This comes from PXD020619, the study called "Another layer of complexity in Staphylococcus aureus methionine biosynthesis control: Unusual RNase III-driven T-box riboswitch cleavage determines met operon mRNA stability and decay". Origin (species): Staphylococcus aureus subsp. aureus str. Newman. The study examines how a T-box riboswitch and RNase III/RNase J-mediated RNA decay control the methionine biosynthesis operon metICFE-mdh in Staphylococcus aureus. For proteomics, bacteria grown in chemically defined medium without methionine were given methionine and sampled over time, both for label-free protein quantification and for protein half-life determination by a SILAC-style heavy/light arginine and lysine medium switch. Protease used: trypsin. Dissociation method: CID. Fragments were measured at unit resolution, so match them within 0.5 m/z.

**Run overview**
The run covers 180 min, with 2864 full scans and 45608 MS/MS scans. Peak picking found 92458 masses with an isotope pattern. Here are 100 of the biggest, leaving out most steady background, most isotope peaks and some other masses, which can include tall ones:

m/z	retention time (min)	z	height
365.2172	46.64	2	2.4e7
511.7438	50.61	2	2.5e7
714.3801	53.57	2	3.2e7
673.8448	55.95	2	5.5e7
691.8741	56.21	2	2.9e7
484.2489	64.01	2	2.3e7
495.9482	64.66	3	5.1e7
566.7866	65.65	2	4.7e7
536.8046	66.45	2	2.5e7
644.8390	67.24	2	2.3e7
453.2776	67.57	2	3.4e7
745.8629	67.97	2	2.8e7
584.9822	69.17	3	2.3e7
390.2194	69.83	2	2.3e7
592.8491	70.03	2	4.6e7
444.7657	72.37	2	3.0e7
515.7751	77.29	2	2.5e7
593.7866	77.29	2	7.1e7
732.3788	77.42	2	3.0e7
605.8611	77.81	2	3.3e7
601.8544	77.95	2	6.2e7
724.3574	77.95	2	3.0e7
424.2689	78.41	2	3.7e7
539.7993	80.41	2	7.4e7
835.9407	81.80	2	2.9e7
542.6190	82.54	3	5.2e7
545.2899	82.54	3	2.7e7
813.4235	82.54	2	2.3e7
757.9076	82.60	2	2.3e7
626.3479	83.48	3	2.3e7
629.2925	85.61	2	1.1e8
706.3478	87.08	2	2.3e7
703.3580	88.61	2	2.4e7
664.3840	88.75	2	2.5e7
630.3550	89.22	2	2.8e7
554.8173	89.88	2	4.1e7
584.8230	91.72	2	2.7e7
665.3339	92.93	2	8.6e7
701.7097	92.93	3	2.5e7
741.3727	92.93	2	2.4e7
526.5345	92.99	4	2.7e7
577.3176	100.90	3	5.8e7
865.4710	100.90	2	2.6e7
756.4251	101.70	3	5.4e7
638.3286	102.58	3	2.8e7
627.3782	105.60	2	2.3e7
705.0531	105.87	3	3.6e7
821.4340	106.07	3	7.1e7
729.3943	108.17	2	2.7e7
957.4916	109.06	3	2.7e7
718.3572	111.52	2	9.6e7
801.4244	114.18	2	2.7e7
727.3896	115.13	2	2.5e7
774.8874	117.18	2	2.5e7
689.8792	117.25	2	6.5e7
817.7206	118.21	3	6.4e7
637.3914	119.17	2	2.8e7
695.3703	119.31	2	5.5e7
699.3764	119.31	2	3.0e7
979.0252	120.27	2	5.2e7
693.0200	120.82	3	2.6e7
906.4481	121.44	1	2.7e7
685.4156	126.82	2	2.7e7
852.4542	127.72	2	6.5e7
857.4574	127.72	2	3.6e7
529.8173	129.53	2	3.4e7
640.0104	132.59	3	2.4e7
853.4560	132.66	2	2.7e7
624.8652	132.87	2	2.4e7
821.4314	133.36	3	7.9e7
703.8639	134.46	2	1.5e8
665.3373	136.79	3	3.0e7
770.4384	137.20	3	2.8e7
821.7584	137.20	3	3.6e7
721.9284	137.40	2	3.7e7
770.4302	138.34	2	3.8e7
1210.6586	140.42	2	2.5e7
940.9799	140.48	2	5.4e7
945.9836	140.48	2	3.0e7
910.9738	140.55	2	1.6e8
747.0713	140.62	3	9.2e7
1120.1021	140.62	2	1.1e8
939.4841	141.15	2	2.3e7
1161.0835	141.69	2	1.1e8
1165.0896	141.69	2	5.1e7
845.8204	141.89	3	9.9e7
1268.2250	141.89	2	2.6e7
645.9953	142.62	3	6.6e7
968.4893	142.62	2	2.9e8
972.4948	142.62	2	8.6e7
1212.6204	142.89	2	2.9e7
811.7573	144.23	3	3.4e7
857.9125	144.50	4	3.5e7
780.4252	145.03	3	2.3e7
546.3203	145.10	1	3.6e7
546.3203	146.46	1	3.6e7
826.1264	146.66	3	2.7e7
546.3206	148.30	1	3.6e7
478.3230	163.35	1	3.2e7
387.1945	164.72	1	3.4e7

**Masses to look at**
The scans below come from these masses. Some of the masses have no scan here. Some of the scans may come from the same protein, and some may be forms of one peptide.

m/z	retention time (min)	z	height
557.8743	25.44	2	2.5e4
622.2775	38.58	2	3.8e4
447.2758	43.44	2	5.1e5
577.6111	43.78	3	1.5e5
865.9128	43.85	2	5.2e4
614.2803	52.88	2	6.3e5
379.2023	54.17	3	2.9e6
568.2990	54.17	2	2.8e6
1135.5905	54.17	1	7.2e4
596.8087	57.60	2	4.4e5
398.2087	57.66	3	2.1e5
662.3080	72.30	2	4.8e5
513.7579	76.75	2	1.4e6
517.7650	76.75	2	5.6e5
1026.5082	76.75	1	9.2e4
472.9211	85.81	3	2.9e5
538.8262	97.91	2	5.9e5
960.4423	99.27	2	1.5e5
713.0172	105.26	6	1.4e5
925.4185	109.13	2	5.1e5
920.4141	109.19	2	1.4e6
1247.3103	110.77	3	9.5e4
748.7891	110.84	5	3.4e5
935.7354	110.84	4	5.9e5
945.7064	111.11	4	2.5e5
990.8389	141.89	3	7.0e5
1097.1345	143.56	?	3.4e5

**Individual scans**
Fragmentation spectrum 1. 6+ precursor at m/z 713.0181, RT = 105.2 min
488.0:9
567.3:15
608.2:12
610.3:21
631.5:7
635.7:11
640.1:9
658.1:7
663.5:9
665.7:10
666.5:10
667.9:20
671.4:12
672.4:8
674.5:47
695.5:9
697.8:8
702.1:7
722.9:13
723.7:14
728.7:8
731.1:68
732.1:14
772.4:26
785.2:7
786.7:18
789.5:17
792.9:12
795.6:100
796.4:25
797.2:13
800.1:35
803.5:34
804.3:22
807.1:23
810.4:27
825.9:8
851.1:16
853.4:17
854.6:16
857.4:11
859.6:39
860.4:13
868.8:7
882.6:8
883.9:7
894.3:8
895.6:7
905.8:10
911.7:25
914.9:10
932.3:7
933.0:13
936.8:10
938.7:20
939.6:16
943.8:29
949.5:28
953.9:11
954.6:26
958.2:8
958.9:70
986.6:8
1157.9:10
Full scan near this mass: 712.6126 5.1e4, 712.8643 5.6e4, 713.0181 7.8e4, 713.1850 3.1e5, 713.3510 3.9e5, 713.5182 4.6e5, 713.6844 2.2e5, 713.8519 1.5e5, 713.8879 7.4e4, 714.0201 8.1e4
Rank 1: LMAQSSIKPMVNQIEVHPYFNQQELQEFC(cam)DRHDIK [highly likely, 90%]
Fragment ions: y10^2 674.5; y11^2 731.1; y12^2 795.6; b8 859.6; y20^3 868.8; b23^3 895.6; b9-H2O or b24^3 938.7; b20^2 1157.9

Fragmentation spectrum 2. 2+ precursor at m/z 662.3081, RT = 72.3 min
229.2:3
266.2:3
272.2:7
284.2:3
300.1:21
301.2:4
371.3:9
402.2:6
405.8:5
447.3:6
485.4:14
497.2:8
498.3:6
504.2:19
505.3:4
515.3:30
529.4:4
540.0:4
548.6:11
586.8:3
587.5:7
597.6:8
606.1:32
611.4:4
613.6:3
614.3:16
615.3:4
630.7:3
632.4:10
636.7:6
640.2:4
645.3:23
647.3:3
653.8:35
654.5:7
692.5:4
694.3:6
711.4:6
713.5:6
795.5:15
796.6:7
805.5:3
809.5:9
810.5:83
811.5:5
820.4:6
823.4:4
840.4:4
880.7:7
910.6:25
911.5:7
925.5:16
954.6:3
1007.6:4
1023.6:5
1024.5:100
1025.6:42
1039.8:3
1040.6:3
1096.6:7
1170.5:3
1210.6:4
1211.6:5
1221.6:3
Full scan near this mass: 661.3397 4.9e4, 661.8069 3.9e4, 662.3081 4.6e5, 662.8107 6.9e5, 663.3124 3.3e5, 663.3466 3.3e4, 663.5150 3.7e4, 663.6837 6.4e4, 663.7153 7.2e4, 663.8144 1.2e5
Rank 1: LWNDYQGYEK(+8) [almost certain, 99%]
Fragment ions: y2-H2O 266.2; a2 272.2; y2 284.2; b2 300.1; y3 447.3; y4 504.2; y4 iso1 505.3; b4 529.4; y9^2 606.1; y5-H2O 614.3; y5 632.4; p-H2O^2 653.8; b5 692.5; y6 795.5; y6 iso1 796.6; b6 820.4; y7 910.6; y7 iso1 911.5; b8-NH3 1023.6; y8 1024.5; y8 iso1 1025.6; y9 1210.6

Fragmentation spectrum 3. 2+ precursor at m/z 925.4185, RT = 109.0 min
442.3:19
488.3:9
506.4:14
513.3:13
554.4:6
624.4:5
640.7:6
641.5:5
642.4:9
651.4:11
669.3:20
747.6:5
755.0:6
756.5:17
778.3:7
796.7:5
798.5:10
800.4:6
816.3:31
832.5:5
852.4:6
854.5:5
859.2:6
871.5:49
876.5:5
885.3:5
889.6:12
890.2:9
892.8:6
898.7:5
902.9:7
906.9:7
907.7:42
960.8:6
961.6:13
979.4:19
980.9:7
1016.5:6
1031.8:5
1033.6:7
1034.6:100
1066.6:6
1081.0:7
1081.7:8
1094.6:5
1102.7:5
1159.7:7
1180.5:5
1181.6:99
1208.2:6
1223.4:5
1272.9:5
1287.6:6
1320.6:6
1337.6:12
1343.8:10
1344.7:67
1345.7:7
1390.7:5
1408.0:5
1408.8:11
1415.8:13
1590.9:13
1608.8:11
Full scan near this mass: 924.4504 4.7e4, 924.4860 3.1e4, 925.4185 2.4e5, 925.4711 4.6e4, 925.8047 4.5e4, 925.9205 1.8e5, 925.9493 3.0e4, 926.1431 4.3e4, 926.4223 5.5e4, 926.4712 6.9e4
Rank 1: AFDTAYFYDNEASLGR(+10) [almost certain, 99%]
Fragment ions: y4 442.3; b5-H2O 488.3; b5 506.4; y5 513.3; y6-H2O 624.4; a6 641.5; y6 642.4; b6-H2O 651.4; b6 669.3; y7 756.5; b7-H2O 798.5; b7 816.3; y8-NH3 854.5; y8 871.5; y15^2 890.2; b8-H2O 961.6; b8 979.4; y9-H2O 1016.5; y9 1034.6; a9 1066.6; b9 1094.6; y10 1181.6; b11-NH3 1320.6; b11 1337.6; y11 1344.7; y11 iso1 1345.7; b12-H2O 1390.7; b12 1408.8; y12 1415.8; b14-H2O 1590.9; b14 1608.8

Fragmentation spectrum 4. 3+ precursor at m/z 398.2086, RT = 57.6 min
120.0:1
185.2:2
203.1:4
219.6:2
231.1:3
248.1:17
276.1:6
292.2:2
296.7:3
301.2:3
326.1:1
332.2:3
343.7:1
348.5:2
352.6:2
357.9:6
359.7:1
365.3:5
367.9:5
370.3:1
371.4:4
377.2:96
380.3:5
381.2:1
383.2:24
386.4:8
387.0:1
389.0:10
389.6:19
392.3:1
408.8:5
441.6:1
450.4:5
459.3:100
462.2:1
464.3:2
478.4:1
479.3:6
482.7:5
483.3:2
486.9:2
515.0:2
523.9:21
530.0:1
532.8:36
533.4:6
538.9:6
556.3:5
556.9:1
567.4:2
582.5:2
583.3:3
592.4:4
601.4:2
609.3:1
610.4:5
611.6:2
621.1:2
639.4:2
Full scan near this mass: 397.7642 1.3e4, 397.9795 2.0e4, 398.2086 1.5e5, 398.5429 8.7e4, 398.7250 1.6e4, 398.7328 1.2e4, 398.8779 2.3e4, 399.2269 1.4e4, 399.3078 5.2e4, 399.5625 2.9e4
Rank 1: (cam)-AFTSHLFANK [highly likely, 90%]
Fragment ions: a2 248.1; b2 276.1; y5^2 296.7; y3 332.2; b6^2 357.9; y6^2 365.3; b3 377.2; y7^2 408.8; y8^2 459.3; y4 479.3; b9^2 or y9-H2O^2 523.9; y9^2 532.8; b5-H2O 583.3; y5 592.4

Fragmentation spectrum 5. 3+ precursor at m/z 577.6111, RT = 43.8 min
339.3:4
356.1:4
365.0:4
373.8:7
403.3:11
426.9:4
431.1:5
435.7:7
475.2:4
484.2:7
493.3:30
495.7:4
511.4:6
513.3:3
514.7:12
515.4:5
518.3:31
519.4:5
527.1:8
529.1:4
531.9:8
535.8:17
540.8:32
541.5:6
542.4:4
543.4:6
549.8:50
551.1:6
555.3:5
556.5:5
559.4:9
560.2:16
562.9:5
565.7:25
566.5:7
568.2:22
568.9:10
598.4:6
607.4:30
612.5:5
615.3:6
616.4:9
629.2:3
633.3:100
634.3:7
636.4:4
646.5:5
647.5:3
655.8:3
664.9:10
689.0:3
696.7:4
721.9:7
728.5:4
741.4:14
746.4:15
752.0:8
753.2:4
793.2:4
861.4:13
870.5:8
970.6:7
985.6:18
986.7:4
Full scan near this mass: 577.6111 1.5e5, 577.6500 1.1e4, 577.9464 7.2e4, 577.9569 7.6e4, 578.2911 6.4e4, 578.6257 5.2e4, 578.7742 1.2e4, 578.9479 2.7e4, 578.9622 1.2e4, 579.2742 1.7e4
Rank 1: KPITATEEDLDDNNR [almost certain, 99%]
Fragment ions: b3 339.3; y3 403.3; b9^2 493.3; b5 511.4; y4 518.3; y4 iso1 519.4; b10-H2O^2 540.8; b10^2 549.8; y9^2 560.2; b11^2 607.4; b6 612.5; y5 633.3; y5 iso1 634.3; b12^2 664.9; b13^2 721.9; b7 741.4; y6 746.4; y7 861.4; b8 870.5; b9 985.6; b9 iso1 986.7

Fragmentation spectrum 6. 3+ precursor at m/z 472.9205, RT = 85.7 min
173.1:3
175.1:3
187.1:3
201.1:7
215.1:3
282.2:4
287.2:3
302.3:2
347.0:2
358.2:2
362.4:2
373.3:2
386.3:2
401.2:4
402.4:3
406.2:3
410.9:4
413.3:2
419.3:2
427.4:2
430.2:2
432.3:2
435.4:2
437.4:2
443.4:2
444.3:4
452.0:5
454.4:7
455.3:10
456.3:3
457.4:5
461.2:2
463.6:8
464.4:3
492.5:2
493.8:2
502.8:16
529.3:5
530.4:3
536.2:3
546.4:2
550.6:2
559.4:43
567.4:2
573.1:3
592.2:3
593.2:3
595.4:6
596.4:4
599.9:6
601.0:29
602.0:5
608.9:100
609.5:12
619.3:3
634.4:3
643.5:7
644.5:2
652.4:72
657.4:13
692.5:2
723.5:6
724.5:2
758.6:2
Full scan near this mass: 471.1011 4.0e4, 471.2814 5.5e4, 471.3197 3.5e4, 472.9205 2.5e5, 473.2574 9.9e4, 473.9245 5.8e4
Rank 1: ISVITFHSLEDR [almost certain, 99%]
Fragment ions: a2 173.1; y1 175.1; b2 201.1; b3-H2O 282.2; y8^2 502.8; y9^2 559.4; y10^2 608.9; y5 619.3; y11^2 652.4

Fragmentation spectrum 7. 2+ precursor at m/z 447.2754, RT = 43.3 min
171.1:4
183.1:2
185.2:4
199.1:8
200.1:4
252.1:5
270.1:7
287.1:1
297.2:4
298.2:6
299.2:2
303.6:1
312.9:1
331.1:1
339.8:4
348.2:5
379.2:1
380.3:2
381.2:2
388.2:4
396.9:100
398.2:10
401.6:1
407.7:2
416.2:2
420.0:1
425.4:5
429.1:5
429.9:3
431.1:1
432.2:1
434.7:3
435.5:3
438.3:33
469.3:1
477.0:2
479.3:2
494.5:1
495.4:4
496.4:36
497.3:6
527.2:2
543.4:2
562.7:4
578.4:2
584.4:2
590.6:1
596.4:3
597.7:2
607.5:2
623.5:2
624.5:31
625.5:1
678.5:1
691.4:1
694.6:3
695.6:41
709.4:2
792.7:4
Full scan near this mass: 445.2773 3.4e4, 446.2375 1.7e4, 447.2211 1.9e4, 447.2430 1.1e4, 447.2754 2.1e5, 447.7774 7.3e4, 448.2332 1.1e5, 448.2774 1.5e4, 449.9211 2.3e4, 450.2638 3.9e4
Rank 1: TPAQVVLR(+10) [almost certain, 99%]
Fragment ions: a2 171.1; y1 185.2; b2 199.1; b3-H2O 252.1; b3 270.1; y2 298.2; y7^2 396.9; b4 398.2; p-H2O^2 438.3; y4 496.4; b6 596.4; y5 624.5; y5 iso1 625.5; y6 695.6; b7 709.4; y7 792.7

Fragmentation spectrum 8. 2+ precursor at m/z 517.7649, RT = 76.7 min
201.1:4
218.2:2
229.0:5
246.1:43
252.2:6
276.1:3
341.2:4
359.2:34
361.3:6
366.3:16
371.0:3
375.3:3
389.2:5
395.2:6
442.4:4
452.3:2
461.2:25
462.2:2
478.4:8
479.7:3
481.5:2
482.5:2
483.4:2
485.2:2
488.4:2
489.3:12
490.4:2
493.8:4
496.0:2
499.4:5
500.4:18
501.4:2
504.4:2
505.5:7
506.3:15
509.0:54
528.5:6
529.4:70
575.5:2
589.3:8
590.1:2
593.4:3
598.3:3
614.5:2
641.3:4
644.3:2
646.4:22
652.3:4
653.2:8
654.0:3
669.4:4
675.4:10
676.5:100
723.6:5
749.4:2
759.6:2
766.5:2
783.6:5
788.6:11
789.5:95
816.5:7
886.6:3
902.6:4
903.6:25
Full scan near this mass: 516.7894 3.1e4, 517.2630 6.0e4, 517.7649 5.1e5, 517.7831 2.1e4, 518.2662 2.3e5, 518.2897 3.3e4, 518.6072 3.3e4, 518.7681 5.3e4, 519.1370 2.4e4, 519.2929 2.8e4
Rank 1: MNLFYNPK(+8) [almost certain, 99%]
Fragment ions: a2 218.2; b2 246.1; y2 252.2; b3-H2O 341.2; b3 359.2; y3 366.3; y7^2 452.3; b4-NH3 489.3; b4-NH3 iso1 490.4; b4 506.3; p-H2O^2 509.0; y4 529.4; b5-NH3 652.3; b5 669.4; y5 676.5; b6 783.6; y6 789.5; y7-NH3 886.6; y7 903.6

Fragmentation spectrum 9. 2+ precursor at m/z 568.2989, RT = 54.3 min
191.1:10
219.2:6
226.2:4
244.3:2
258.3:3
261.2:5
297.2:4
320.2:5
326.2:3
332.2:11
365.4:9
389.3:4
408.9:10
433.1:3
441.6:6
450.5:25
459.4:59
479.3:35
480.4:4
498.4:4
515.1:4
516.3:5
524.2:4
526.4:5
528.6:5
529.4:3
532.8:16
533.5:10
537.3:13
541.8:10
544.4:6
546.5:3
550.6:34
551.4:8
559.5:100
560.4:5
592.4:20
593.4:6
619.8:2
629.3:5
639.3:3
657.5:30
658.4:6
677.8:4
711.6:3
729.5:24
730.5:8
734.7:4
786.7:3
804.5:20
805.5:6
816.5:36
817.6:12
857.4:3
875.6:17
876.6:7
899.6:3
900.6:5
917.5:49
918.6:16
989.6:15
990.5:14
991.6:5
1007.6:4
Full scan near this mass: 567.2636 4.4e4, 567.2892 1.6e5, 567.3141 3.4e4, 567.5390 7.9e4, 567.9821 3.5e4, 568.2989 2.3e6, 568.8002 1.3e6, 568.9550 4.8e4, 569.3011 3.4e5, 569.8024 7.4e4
Compared with scan 4, the neutral mass is about 57.02 Da lighter. Recurring here: scan 4's y3, y4, y5, y6^2, y7^2, y8^2 and y9^2. Shifted by that mass: scan 4's b2 to 219.2, b3 to 320.2.
Rank 1: AFTSHLFANK [almost certain, 99%]
Fragment ions: a2 191.1; b2 219.2; y2 261.2; b3 320.2; y3 332.2; y6^2 365.4; b4-H2O 389.3; y7^2 408.9; y8-H2O^2 450.5; y8^2 459.4; y4 479.3; y4 iso1 480.4; a5 516.3; b5-H2O 526.4; y9^2 532.8; b5 544.4; p-H2O^2 559.5; y5 592.4; y5 iso1 593.4; b6-H2O 639.3; b6 657.5; b6 iso1 658.4; y6 729.5; y6 iso1 730.5; b7 804.5; b7 iso1 805.5; y7 816.5; y7 iso1 817.6; b8-H2O 857.4; b8 875.6; b8 iso1 876.6; y8-H2O 899.6; y8-NH3 900.6; y8 917.5; y8 iso1 918.6; b9 989.6

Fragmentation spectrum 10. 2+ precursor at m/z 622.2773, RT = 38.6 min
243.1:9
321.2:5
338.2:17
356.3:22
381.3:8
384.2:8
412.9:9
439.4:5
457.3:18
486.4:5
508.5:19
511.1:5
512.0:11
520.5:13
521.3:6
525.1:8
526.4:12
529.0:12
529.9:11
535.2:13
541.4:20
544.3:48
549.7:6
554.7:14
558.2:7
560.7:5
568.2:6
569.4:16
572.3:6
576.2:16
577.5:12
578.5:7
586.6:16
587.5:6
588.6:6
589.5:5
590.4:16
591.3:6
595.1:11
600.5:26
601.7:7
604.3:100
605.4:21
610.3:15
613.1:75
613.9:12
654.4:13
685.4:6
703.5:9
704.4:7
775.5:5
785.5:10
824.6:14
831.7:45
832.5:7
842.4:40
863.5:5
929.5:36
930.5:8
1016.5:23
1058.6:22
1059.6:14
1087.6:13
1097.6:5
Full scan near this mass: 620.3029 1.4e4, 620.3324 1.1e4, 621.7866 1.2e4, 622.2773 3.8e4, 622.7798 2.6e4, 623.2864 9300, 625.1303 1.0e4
Rank 1: GVASSGMIC(cam)SM(ox)K [almost certain, 99%]
Fragment ions: y3 381.3; y7-H2O^2 412.9; y4 541.4; y10^2 544.3; b7-H2O 572.3; b7 590.4; b7 iso1 591.3; p-H2O^2 613.1; y5 654.4; b8-H2O 685.4; b8 703.5; y6 785.5; y7 842.4; b9 863.5; y8 929.5; y8 iso1 930.5; y9 1016.5; y10 1087.6; b11 1097.6

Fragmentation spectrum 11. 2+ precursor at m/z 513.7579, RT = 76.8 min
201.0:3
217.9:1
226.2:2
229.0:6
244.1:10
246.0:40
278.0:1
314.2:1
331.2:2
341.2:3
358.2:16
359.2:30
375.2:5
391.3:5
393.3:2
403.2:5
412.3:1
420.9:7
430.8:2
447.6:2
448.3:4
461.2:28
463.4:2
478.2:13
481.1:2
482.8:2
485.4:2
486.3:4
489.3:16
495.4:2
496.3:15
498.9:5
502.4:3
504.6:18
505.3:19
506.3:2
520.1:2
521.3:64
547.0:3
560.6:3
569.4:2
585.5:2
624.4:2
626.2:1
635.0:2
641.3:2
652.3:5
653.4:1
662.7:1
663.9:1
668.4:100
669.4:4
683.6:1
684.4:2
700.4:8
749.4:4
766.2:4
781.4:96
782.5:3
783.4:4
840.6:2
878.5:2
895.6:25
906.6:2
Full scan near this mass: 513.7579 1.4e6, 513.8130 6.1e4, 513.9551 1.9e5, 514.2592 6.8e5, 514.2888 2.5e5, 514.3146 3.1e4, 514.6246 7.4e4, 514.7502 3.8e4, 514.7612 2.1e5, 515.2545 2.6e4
Against scan 8, this peptide measures about 8.01 Da lighter. Shared peaks include scan 8's b2, b3 and b6. Moved by the same mass: that scan's y2 to 244.1, y3 to 358.2, y4 to 521.3, y5 to 668.4, y6 to 781.4.
Rank 1: MNLFYNPK [almost certain, 99%]
Fragment ions: y2-H2O 226.2; b2-NH3 229.0; y2 244.1; b2 246.0; a3 331.2; y3 358.2; b3 359.2; y6^2 391.3; y7^2 448.3; a4 478.2; b4-NH3 489.3; p-H2O^2 504.6; y4 521.3; a5 641.3; b5-NH3 652.3; b5-NH3 iso1 653.4; y5 668.4; y6 781.4; y6 iso1 782.5; b6 783.4; y7 895.6

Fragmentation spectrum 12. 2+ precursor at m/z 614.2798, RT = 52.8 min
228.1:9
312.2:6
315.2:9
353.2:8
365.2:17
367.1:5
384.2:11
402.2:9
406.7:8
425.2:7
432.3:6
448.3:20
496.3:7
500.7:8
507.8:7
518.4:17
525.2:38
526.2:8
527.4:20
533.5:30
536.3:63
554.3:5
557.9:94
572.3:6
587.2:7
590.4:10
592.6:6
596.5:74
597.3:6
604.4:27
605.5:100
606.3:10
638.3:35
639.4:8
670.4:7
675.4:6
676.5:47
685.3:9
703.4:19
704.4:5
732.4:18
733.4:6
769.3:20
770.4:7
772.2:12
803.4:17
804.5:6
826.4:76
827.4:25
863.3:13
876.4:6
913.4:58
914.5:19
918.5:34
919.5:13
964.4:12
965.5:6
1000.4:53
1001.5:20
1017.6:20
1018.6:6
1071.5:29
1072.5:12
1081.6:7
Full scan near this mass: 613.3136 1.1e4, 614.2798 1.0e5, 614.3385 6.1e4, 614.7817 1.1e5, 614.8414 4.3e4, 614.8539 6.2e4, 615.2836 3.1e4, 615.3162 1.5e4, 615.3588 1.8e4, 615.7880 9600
Relative to scan 10, this peptide measures about 15.99 Da lighter. The peaks in common include scan 10's b7, b8 and b9. Moved by the same mass: that scan's b11 to 1081.6, y3 to 365.2, y4 to 525.2, y5 to 638.3, y6 to 769.3.
Rank 1: GVASSGMIC(cam)SMK [almost certain, 99%]
Fragment ions: b3 228.1; b4 315.2; y3 365.2; b5-H2O 384.2; b5 402.2; y8-H2O^2 448.3; y9^2 500.7; y4 525.2; y4 iso1 526.2; y10-H2O^2 527.4; y10^2 536.3; b7-H2O 572.3; b7 590.4; p-H2O^2 605.5; y5 638.3; y5 iso1 639.4; a8 675.4; b8-H2O 685.3; b8 703.4; b8 iso1 704.4; y6 769.3; y6 iso1 770.4; y7 826.4; y7 iso1 827.4; b9 863.3; y8 913.4; y8 iso1 914.5; y9 1000.4; y9 iso1 1001.5; y10 1071.5; y10 iso1 1072.5; b11 1081.6

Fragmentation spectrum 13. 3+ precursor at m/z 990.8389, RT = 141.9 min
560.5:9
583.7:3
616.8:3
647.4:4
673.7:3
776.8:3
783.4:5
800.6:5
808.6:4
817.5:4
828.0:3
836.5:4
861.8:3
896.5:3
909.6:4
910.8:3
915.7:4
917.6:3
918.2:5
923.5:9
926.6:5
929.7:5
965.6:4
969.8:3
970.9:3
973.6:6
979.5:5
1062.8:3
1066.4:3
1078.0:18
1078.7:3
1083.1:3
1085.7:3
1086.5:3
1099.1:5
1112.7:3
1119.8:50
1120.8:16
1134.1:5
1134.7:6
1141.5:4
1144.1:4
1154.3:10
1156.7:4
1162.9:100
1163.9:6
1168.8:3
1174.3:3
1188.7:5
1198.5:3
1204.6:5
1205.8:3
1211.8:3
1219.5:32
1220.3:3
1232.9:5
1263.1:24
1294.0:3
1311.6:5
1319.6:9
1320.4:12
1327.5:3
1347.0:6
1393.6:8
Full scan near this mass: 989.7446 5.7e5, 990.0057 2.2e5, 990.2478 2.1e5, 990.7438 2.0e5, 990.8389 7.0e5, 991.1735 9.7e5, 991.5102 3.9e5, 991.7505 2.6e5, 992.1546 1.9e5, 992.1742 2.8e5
Rank 1: ANFNSLGLDDTYEALNIPIEDFHLIK(+8) [highly likely, 90%]
Fragment ions: y9^2 560.5; b6 647.4; b8 817.5; y7 909.6; y7 iso1 910.8; y24-H2O^3 923.5; y18^2 1078.0; y9 1119.8; y9 iso1 1120.8; y20^2 1162.9; y21^2 1219.5; y10 1232.9; y22^2 1263.1; y23^2 1319.6; y11 1347.0

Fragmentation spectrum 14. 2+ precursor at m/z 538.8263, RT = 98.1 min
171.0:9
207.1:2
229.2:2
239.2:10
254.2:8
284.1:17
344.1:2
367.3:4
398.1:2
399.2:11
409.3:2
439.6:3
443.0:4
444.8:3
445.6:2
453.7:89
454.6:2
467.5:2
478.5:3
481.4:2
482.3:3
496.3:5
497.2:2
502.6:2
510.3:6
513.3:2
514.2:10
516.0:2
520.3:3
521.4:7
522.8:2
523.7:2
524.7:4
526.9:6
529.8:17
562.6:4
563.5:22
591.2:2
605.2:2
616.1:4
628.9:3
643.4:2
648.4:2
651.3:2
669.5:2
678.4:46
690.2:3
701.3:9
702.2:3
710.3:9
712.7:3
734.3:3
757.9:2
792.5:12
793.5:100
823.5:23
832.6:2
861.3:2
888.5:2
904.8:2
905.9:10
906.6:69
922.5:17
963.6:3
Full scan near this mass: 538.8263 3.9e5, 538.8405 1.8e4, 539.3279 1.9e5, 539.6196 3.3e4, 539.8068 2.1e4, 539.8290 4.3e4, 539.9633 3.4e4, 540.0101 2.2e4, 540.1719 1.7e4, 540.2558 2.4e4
Rank 1: GLLDDPVIVK(+8) [almost certain, 99%]
Fragment ions: b2 171.0; y2 254.2; b3 284.1; y3 367.3; b4 399.2; y8^2 453.7; y9^2 510.3; b5 514.2; p-H2O^2 529.8; y5 563.5; y6 678.4; b7 710.3; y7 793.5; b8 823.5; y8-H2O 888.5; y8 906.6; b9 922.5

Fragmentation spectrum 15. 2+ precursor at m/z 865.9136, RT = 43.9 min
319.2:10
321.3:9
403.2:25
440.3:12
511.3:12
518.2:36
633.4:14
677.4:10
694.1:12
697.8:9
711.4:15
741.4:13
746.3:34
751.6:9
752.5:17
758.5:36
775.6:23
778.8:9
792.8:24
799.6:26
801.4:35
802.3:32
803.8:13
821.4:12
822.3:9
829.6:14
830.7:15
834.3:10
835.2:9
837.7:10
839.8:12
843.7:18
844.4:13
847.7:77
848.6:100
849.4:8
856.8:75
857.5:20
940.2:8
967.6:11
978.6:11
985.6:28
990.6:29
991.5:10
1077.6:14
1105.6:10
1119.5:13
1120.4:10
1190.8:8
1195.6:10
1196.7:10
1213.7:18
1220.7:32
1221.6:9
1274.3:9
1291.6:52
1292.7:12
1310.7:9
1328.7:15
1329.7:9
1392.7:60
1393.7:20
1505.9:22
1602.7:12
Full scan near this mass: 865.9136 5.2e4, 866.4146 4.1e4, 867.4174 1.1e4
The same neutral mass as scan 5, at another charge and at about the same time. The peaks in common include that scan's b5, b7, b9, y3, y4, y5 and y6.
Rank 1: KPITATEEDLDDNNR [almost certain, 99%]
Fragment ions: b3-H2O 321.3; y3 403.2; b4 440.3; b5 511.3; y4 518.2; y5 633.4; b7 741.4; y6 746.3; p-H2O^2 856.8; b9-H2O 967.6; b9 985.6; y8 990.6; y8 iso1 991.5; y9 1119.5; y9 iso1 1120.4; b11-H2O 1195.6; b11 1213.7; y10 1220.7; y10 iso1 1221.6; y11 1291.6; y11 iso1 1292.7; b12-H2O 1310.7; b12 1328.7; b12 iso1 1329.7; y12 1392.7; y12 iso1 1393.7; y13 1505.9; y14 1602.7

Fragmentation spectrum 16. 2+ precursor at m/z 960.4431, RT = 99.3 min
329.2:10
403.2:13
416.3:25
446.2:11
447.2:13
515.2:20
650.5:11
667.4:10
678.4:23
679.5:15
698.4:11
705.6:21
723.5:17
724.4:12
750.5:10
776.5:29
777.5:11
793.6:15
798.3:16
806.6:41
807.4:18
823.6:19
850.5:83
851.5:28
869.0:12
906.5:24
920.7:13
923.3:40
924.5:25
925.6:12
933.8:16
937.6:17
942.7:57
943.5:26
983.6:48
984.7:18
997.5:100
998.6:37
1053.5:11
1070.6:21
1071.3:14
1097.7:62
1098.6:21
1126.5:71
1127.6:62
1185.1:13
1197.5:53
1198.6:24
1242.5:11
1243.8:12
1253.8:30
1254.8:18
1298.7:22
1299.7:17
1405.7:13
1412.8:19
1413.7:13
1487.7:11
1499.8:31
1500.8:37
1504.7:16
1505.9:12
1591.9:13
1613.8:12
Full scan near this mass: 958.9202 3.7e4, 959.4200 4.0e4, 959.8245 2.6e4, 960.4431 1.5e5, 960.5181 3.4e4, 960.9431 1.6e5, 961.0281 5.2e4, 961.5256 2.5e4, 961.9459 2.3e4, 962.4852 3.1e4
Rank 1: unassigned

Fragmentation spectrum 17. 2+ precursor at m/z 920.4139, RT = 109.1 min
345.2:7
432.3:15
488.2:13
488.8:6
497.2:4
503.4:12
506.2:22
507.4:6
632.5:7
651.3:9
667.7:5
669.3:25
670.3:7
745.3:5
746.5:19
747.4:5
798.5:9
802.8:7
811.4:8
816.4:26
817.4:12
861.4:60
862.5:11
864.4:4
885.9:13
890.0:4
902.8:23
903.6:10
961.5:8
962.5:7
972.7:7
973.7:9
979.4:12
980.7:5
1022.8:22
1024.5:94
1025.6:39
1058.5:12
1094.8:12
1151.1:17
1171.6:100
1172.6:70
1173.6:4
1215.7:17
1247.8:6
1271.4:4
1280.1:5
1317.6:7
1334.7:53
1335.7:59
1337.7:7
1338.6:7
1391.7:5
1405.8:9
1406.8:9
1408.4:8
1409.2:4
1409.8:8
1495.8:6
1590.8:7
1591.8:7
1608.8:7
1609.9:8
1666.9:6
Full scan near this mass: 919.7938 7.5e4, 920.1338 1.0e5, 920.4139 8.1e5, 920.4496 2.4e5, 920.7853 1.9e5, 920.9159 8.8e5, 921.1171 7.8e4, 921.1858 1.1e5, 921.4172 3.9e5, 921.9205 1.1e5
Relative to scan 3, this peptide measures about 10.01 Da lighter. Recurring here: that scan's b5, b6, b7, b8, b11 and b14. Moved by the same mass: that scan's y4 to 432.3, y5 to 503.4, y6 to 632.5, y7 to 746.5, y8 to 861.4.
Rank 1: AFDTAYFYDNEASLGR [almost certain, 99%]
Fragment ions: y3 345.2; y4 432.3; b5-H2O 488.2; y5 503.4; b5 506.2; b5 iso1 507.4; y6 632.5; b6-H2O 651.3; b6 669.3; b6 iso1 670.3; y7 746.5; y7 iso1 747.4; b7-H2O 798.5; y14^2 811.4; b7 816.4; b7 iso1 817.4; y8 861.4; y8 iso1 862.5; b8-H2O 961.5; b8 979.4; y9 1024.5; y9 iso1 1025.6; y10 1171.6; y10 iso1 1172.6; y11-NH3 1317.6; y11 1334.7; b11 1337.7; b12-NH3 1391.7; y12 1405.8; y12 iso1 1406.8; b13 1495.8; b14-H2O 1590.8; b14 1608.8; b14 iso1 1609.9

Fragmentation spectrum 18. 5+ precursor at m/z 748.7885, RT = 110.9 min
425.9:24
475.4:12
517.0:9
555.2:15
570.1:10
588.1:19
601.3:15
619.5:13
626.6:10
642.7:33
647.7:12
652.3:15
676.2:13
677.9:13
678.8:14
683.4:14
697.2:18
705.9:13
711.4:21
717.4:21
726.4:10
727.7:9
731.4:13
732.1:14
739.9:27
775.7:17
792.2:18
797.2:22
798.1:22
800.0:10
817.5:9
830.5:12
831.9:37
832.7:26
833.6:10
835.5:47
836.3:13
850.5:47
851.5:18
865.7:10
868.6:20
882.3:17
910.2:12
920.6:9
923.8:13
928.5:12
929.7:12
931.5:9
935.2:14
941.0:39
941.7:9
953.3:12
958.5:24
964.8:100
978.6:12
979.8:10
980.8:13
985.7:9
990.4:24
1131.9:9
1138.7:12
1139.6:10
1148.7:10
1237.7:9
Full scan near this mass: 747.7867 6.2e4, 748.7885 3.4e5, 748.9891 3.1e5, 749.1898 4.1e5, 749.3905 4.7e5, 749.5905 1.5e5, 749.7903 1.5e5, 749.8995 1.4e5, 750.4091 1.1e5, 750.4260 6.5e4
Rank 1: DK(+8)HPDADK(+8)LSVLNVNVGNDTLQIVC(cam)GAPNVEAGQK(+8) [highly likely, 90%]
Fragment ions: y8^2 425.9; b5 601.3; y12^2 619.5; b15^2 831.9; b23^3 835.5; y8 850.5; y8 iso1 851.5; b17^2 910.2; y10 978.6; b21^2 1131.9; y11 1138.7; y11 iso1 1139.6; y12 1237.7

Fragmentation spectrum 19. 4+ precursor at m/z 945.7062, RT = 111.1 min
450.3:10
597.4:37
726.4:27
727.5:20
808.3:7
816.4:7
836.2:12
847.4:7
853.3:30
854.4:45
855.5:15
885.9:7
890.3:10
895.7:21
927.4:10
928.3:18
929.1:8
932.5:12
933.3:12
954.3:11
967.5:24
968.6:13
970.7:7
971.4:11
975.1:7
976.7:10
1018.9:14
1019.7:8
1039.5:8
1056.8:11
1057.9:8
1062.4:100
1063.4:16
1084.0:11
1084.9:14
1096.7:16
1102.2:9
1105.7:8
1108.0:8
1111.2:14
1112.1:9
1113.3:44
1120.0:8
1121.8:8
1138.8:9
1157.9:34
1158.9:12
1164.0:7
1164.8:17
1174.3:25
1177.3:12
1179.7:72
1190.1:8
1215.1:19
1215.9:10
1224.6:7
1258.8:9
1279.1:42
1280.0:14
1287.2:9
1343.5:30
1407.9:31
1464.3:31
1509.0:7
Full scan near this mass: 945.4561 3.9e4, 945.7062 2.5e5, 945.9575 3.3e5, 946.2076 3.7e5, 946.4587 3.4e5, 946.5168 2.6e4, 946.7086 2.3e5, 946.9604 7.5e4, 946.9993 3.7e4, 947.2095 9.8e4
Rank 1: LMAQSSIKPMVNQIEVHPYFNQQELQEFC(cam)DR [almost certain, 99%]
Fragment ions: y3 450.3; y4 597.4; y5 726.4; b15^2 836.2; b22^3 853.3; y6 854.4; y6 iso1 855.5; b16^2 885.9; b23^3 895.7; b17^2 954.3; y7 967.5; y7 iso1 968.6; b27^3 1062.4; b19^2 or y26^3 1084.0; y8 1096.7; y17-H2O^2 or b28^3 1111.2; y27^3 1113.3; y17^2 1120.0; b20^2 1157.9; b21^2 1215.1; y9 1224.6; b22^2 1279.1

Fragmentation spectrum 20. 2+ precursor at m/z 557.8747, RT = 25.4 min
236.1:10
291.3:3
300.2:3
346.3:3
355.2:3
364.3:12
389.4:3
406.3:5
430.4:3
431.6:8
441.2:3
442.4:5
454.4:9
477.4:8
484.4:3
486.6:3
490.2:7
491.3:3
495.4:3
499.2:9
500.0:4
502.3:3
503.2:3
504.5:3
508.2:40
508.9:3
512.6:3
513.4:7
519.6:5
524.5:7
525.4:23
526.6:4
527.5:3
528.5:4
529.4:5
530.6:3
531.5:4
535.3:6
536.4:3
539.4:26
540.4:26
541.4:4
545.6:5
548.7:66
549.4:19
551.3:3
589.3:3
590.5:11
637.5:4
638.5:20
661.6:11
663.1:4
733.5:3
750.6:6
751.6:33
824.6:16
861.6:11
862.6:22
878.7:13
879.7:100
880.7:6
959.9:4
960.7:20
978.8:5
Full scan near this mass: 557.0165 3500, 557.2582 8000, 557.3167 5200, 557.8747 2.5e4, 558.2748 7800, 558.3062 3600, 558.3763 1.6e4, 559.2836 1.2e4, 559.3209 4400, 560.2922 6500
Rank 1: VK(+8)QLLAYK(+8)K(+8) [almost certain, 99%]
Fragment ions: b2 236.1; y2 291.3; b3-H2O 346.3; b3 364.3; y3 454.4; b4 477.4; y8^2 508.2; y4 525.4; y4 iso1 526.6; p-H2O^2 548.7; b5 590.5; y5 638.5; b6 661.6; y6-H2O 733.5; y6 751.6; b7 824.6; y7-H2O 861.6; y7-NH3 862.6; y7 879.7; y7 iso1 880.7; b8 960.7

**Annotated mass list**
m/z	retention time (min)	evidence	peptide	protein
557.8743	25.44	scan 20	VK(+8)QLLAYK(+8)K(+8)	rpmI
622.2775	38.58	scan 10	GVASSGMIC(cam)SM(ox)K	Uncharacterized protein (A0A0H3KDC8)
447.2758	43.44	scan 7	TPAQVVLR(+10)	Aldo/keto reductase family protein (A0A0H3K7I4)
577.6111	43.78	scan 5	KPITATEEDLDDNNR	rsmH
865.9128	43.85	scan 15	KPITATEEDLDDNNR	rsmH
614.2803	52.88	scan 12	GVASSGMIC(cam)SMK	Uncharacterized protein (A0A0H3KDC8)
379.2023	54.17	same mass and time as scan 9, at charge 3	AFTSHLFANK	rpmI
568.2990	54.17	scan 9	AFTSHLFANK	rpmI
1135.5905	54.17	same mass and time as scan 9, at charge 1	AFTSHLFANK	rpmI
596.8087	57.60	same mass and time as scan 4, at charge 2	(cam)-AFTSHLFANK	rpmI
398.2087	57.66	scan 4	(cam)-AFTSHLFANK	rpmI
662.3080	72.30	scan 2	LWNDYQGYEK(+8)	Aldo/keto reductase family protein (A0A0H3K7I4)
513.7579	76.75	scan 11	MNLFYNPK	Uncharacterized protein (A0A0H3KDC8)
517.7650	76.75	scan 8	MNLFYNPK(+8)	Uncharacterized protein (A0A0H3KDC8)
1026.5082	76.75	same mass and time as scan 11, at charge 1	MNLFYNPK	Uncharacterized protein (A0A0H3KDC8)
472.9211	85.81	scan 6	ISVITFHSLEDR	rsmH
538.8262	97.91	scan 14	GLLDDPVIVK(+8)	Aldo/keto reductase family protein (A0A0H3K7I4)
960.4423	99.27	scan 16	unknown	-
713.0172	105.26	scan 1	LMAQSSIKPMVNQIEVHPYFNQQELQEFC(cam)DRHDIK	Aldo/keto reductase family protein (A0A0H3K7I4)
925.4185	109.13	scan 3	AFDTAYFYDNEASLGR(+10)	Aldo/keto reductase family protein (A0A0H3K7I4)
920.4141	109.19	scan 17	AFDTAYFYDNEASLGR	Aldo/keto reductase family protein (A0A0H3K7I4)
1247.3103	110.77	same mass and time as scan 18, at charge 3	DK(+8)HPDADK(+8)LSVLNVNVGNDTLQIVC(cam)GAPNVEAGQK(+8)	Uncharacterized protein (A0A0H3KDC8)
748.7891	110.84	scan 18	DK(+8)HPDADK(+8)LSVLNVNVGNDTLQIVC(cam)GAPNVEAGQK(+8)	Uncharacterized protein (A0A0H3KDC8)
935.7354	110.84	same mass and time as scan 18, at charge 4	DK(+8)HPDADK(+8)LSVLNVNVGNDTLQIVC(cam)GAPNVEAGQK(+8)	Uncharacterized protein (A0A0H3KDC8)
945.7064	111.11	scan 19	LMAQSSIKPMVNQIEVHPYFNQQELQEFC(cam)DR	Aldo/keto reductase family protein (A0A0H3K7I4)
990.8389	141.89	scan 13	ANFNSLGLDDTYEALNIPIEDFHLIK(+8)	aroE
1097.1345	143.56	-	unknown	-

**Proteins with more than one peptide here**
- Scans 1, 2, 3, 7, 14, 17 and 19: 6 peptides of Aldo/keto reductase family protein (NWMN_0672, A0A0H3K7I4). These scans cover residues 43-58, 76-85, 149-183, 195-204 and 212-219 of its 279 residues.
- Scans 4, 9 and 20: 2 peptides of Large ribosomal subunit protein bL35 (rpmI, A6QHL3). These scans cover residues 27-36 and 58-66 of its 66 residues.
- Scans 5, 6 and 15: 2 peptides of Ribosomal RNA small subunit methyltransferase H (rsmH, A6QG79). These scans cover residues 237-248 and 284-298 of its 311 residues.
- Scans 8, 10, 11, 12 and 18: 3 peptides of Uncharacterized protein (NWMN_1635, A0A0H3KDC8). These scans cover residues 1-8, 102-136 and 159-170 of its 198 residues.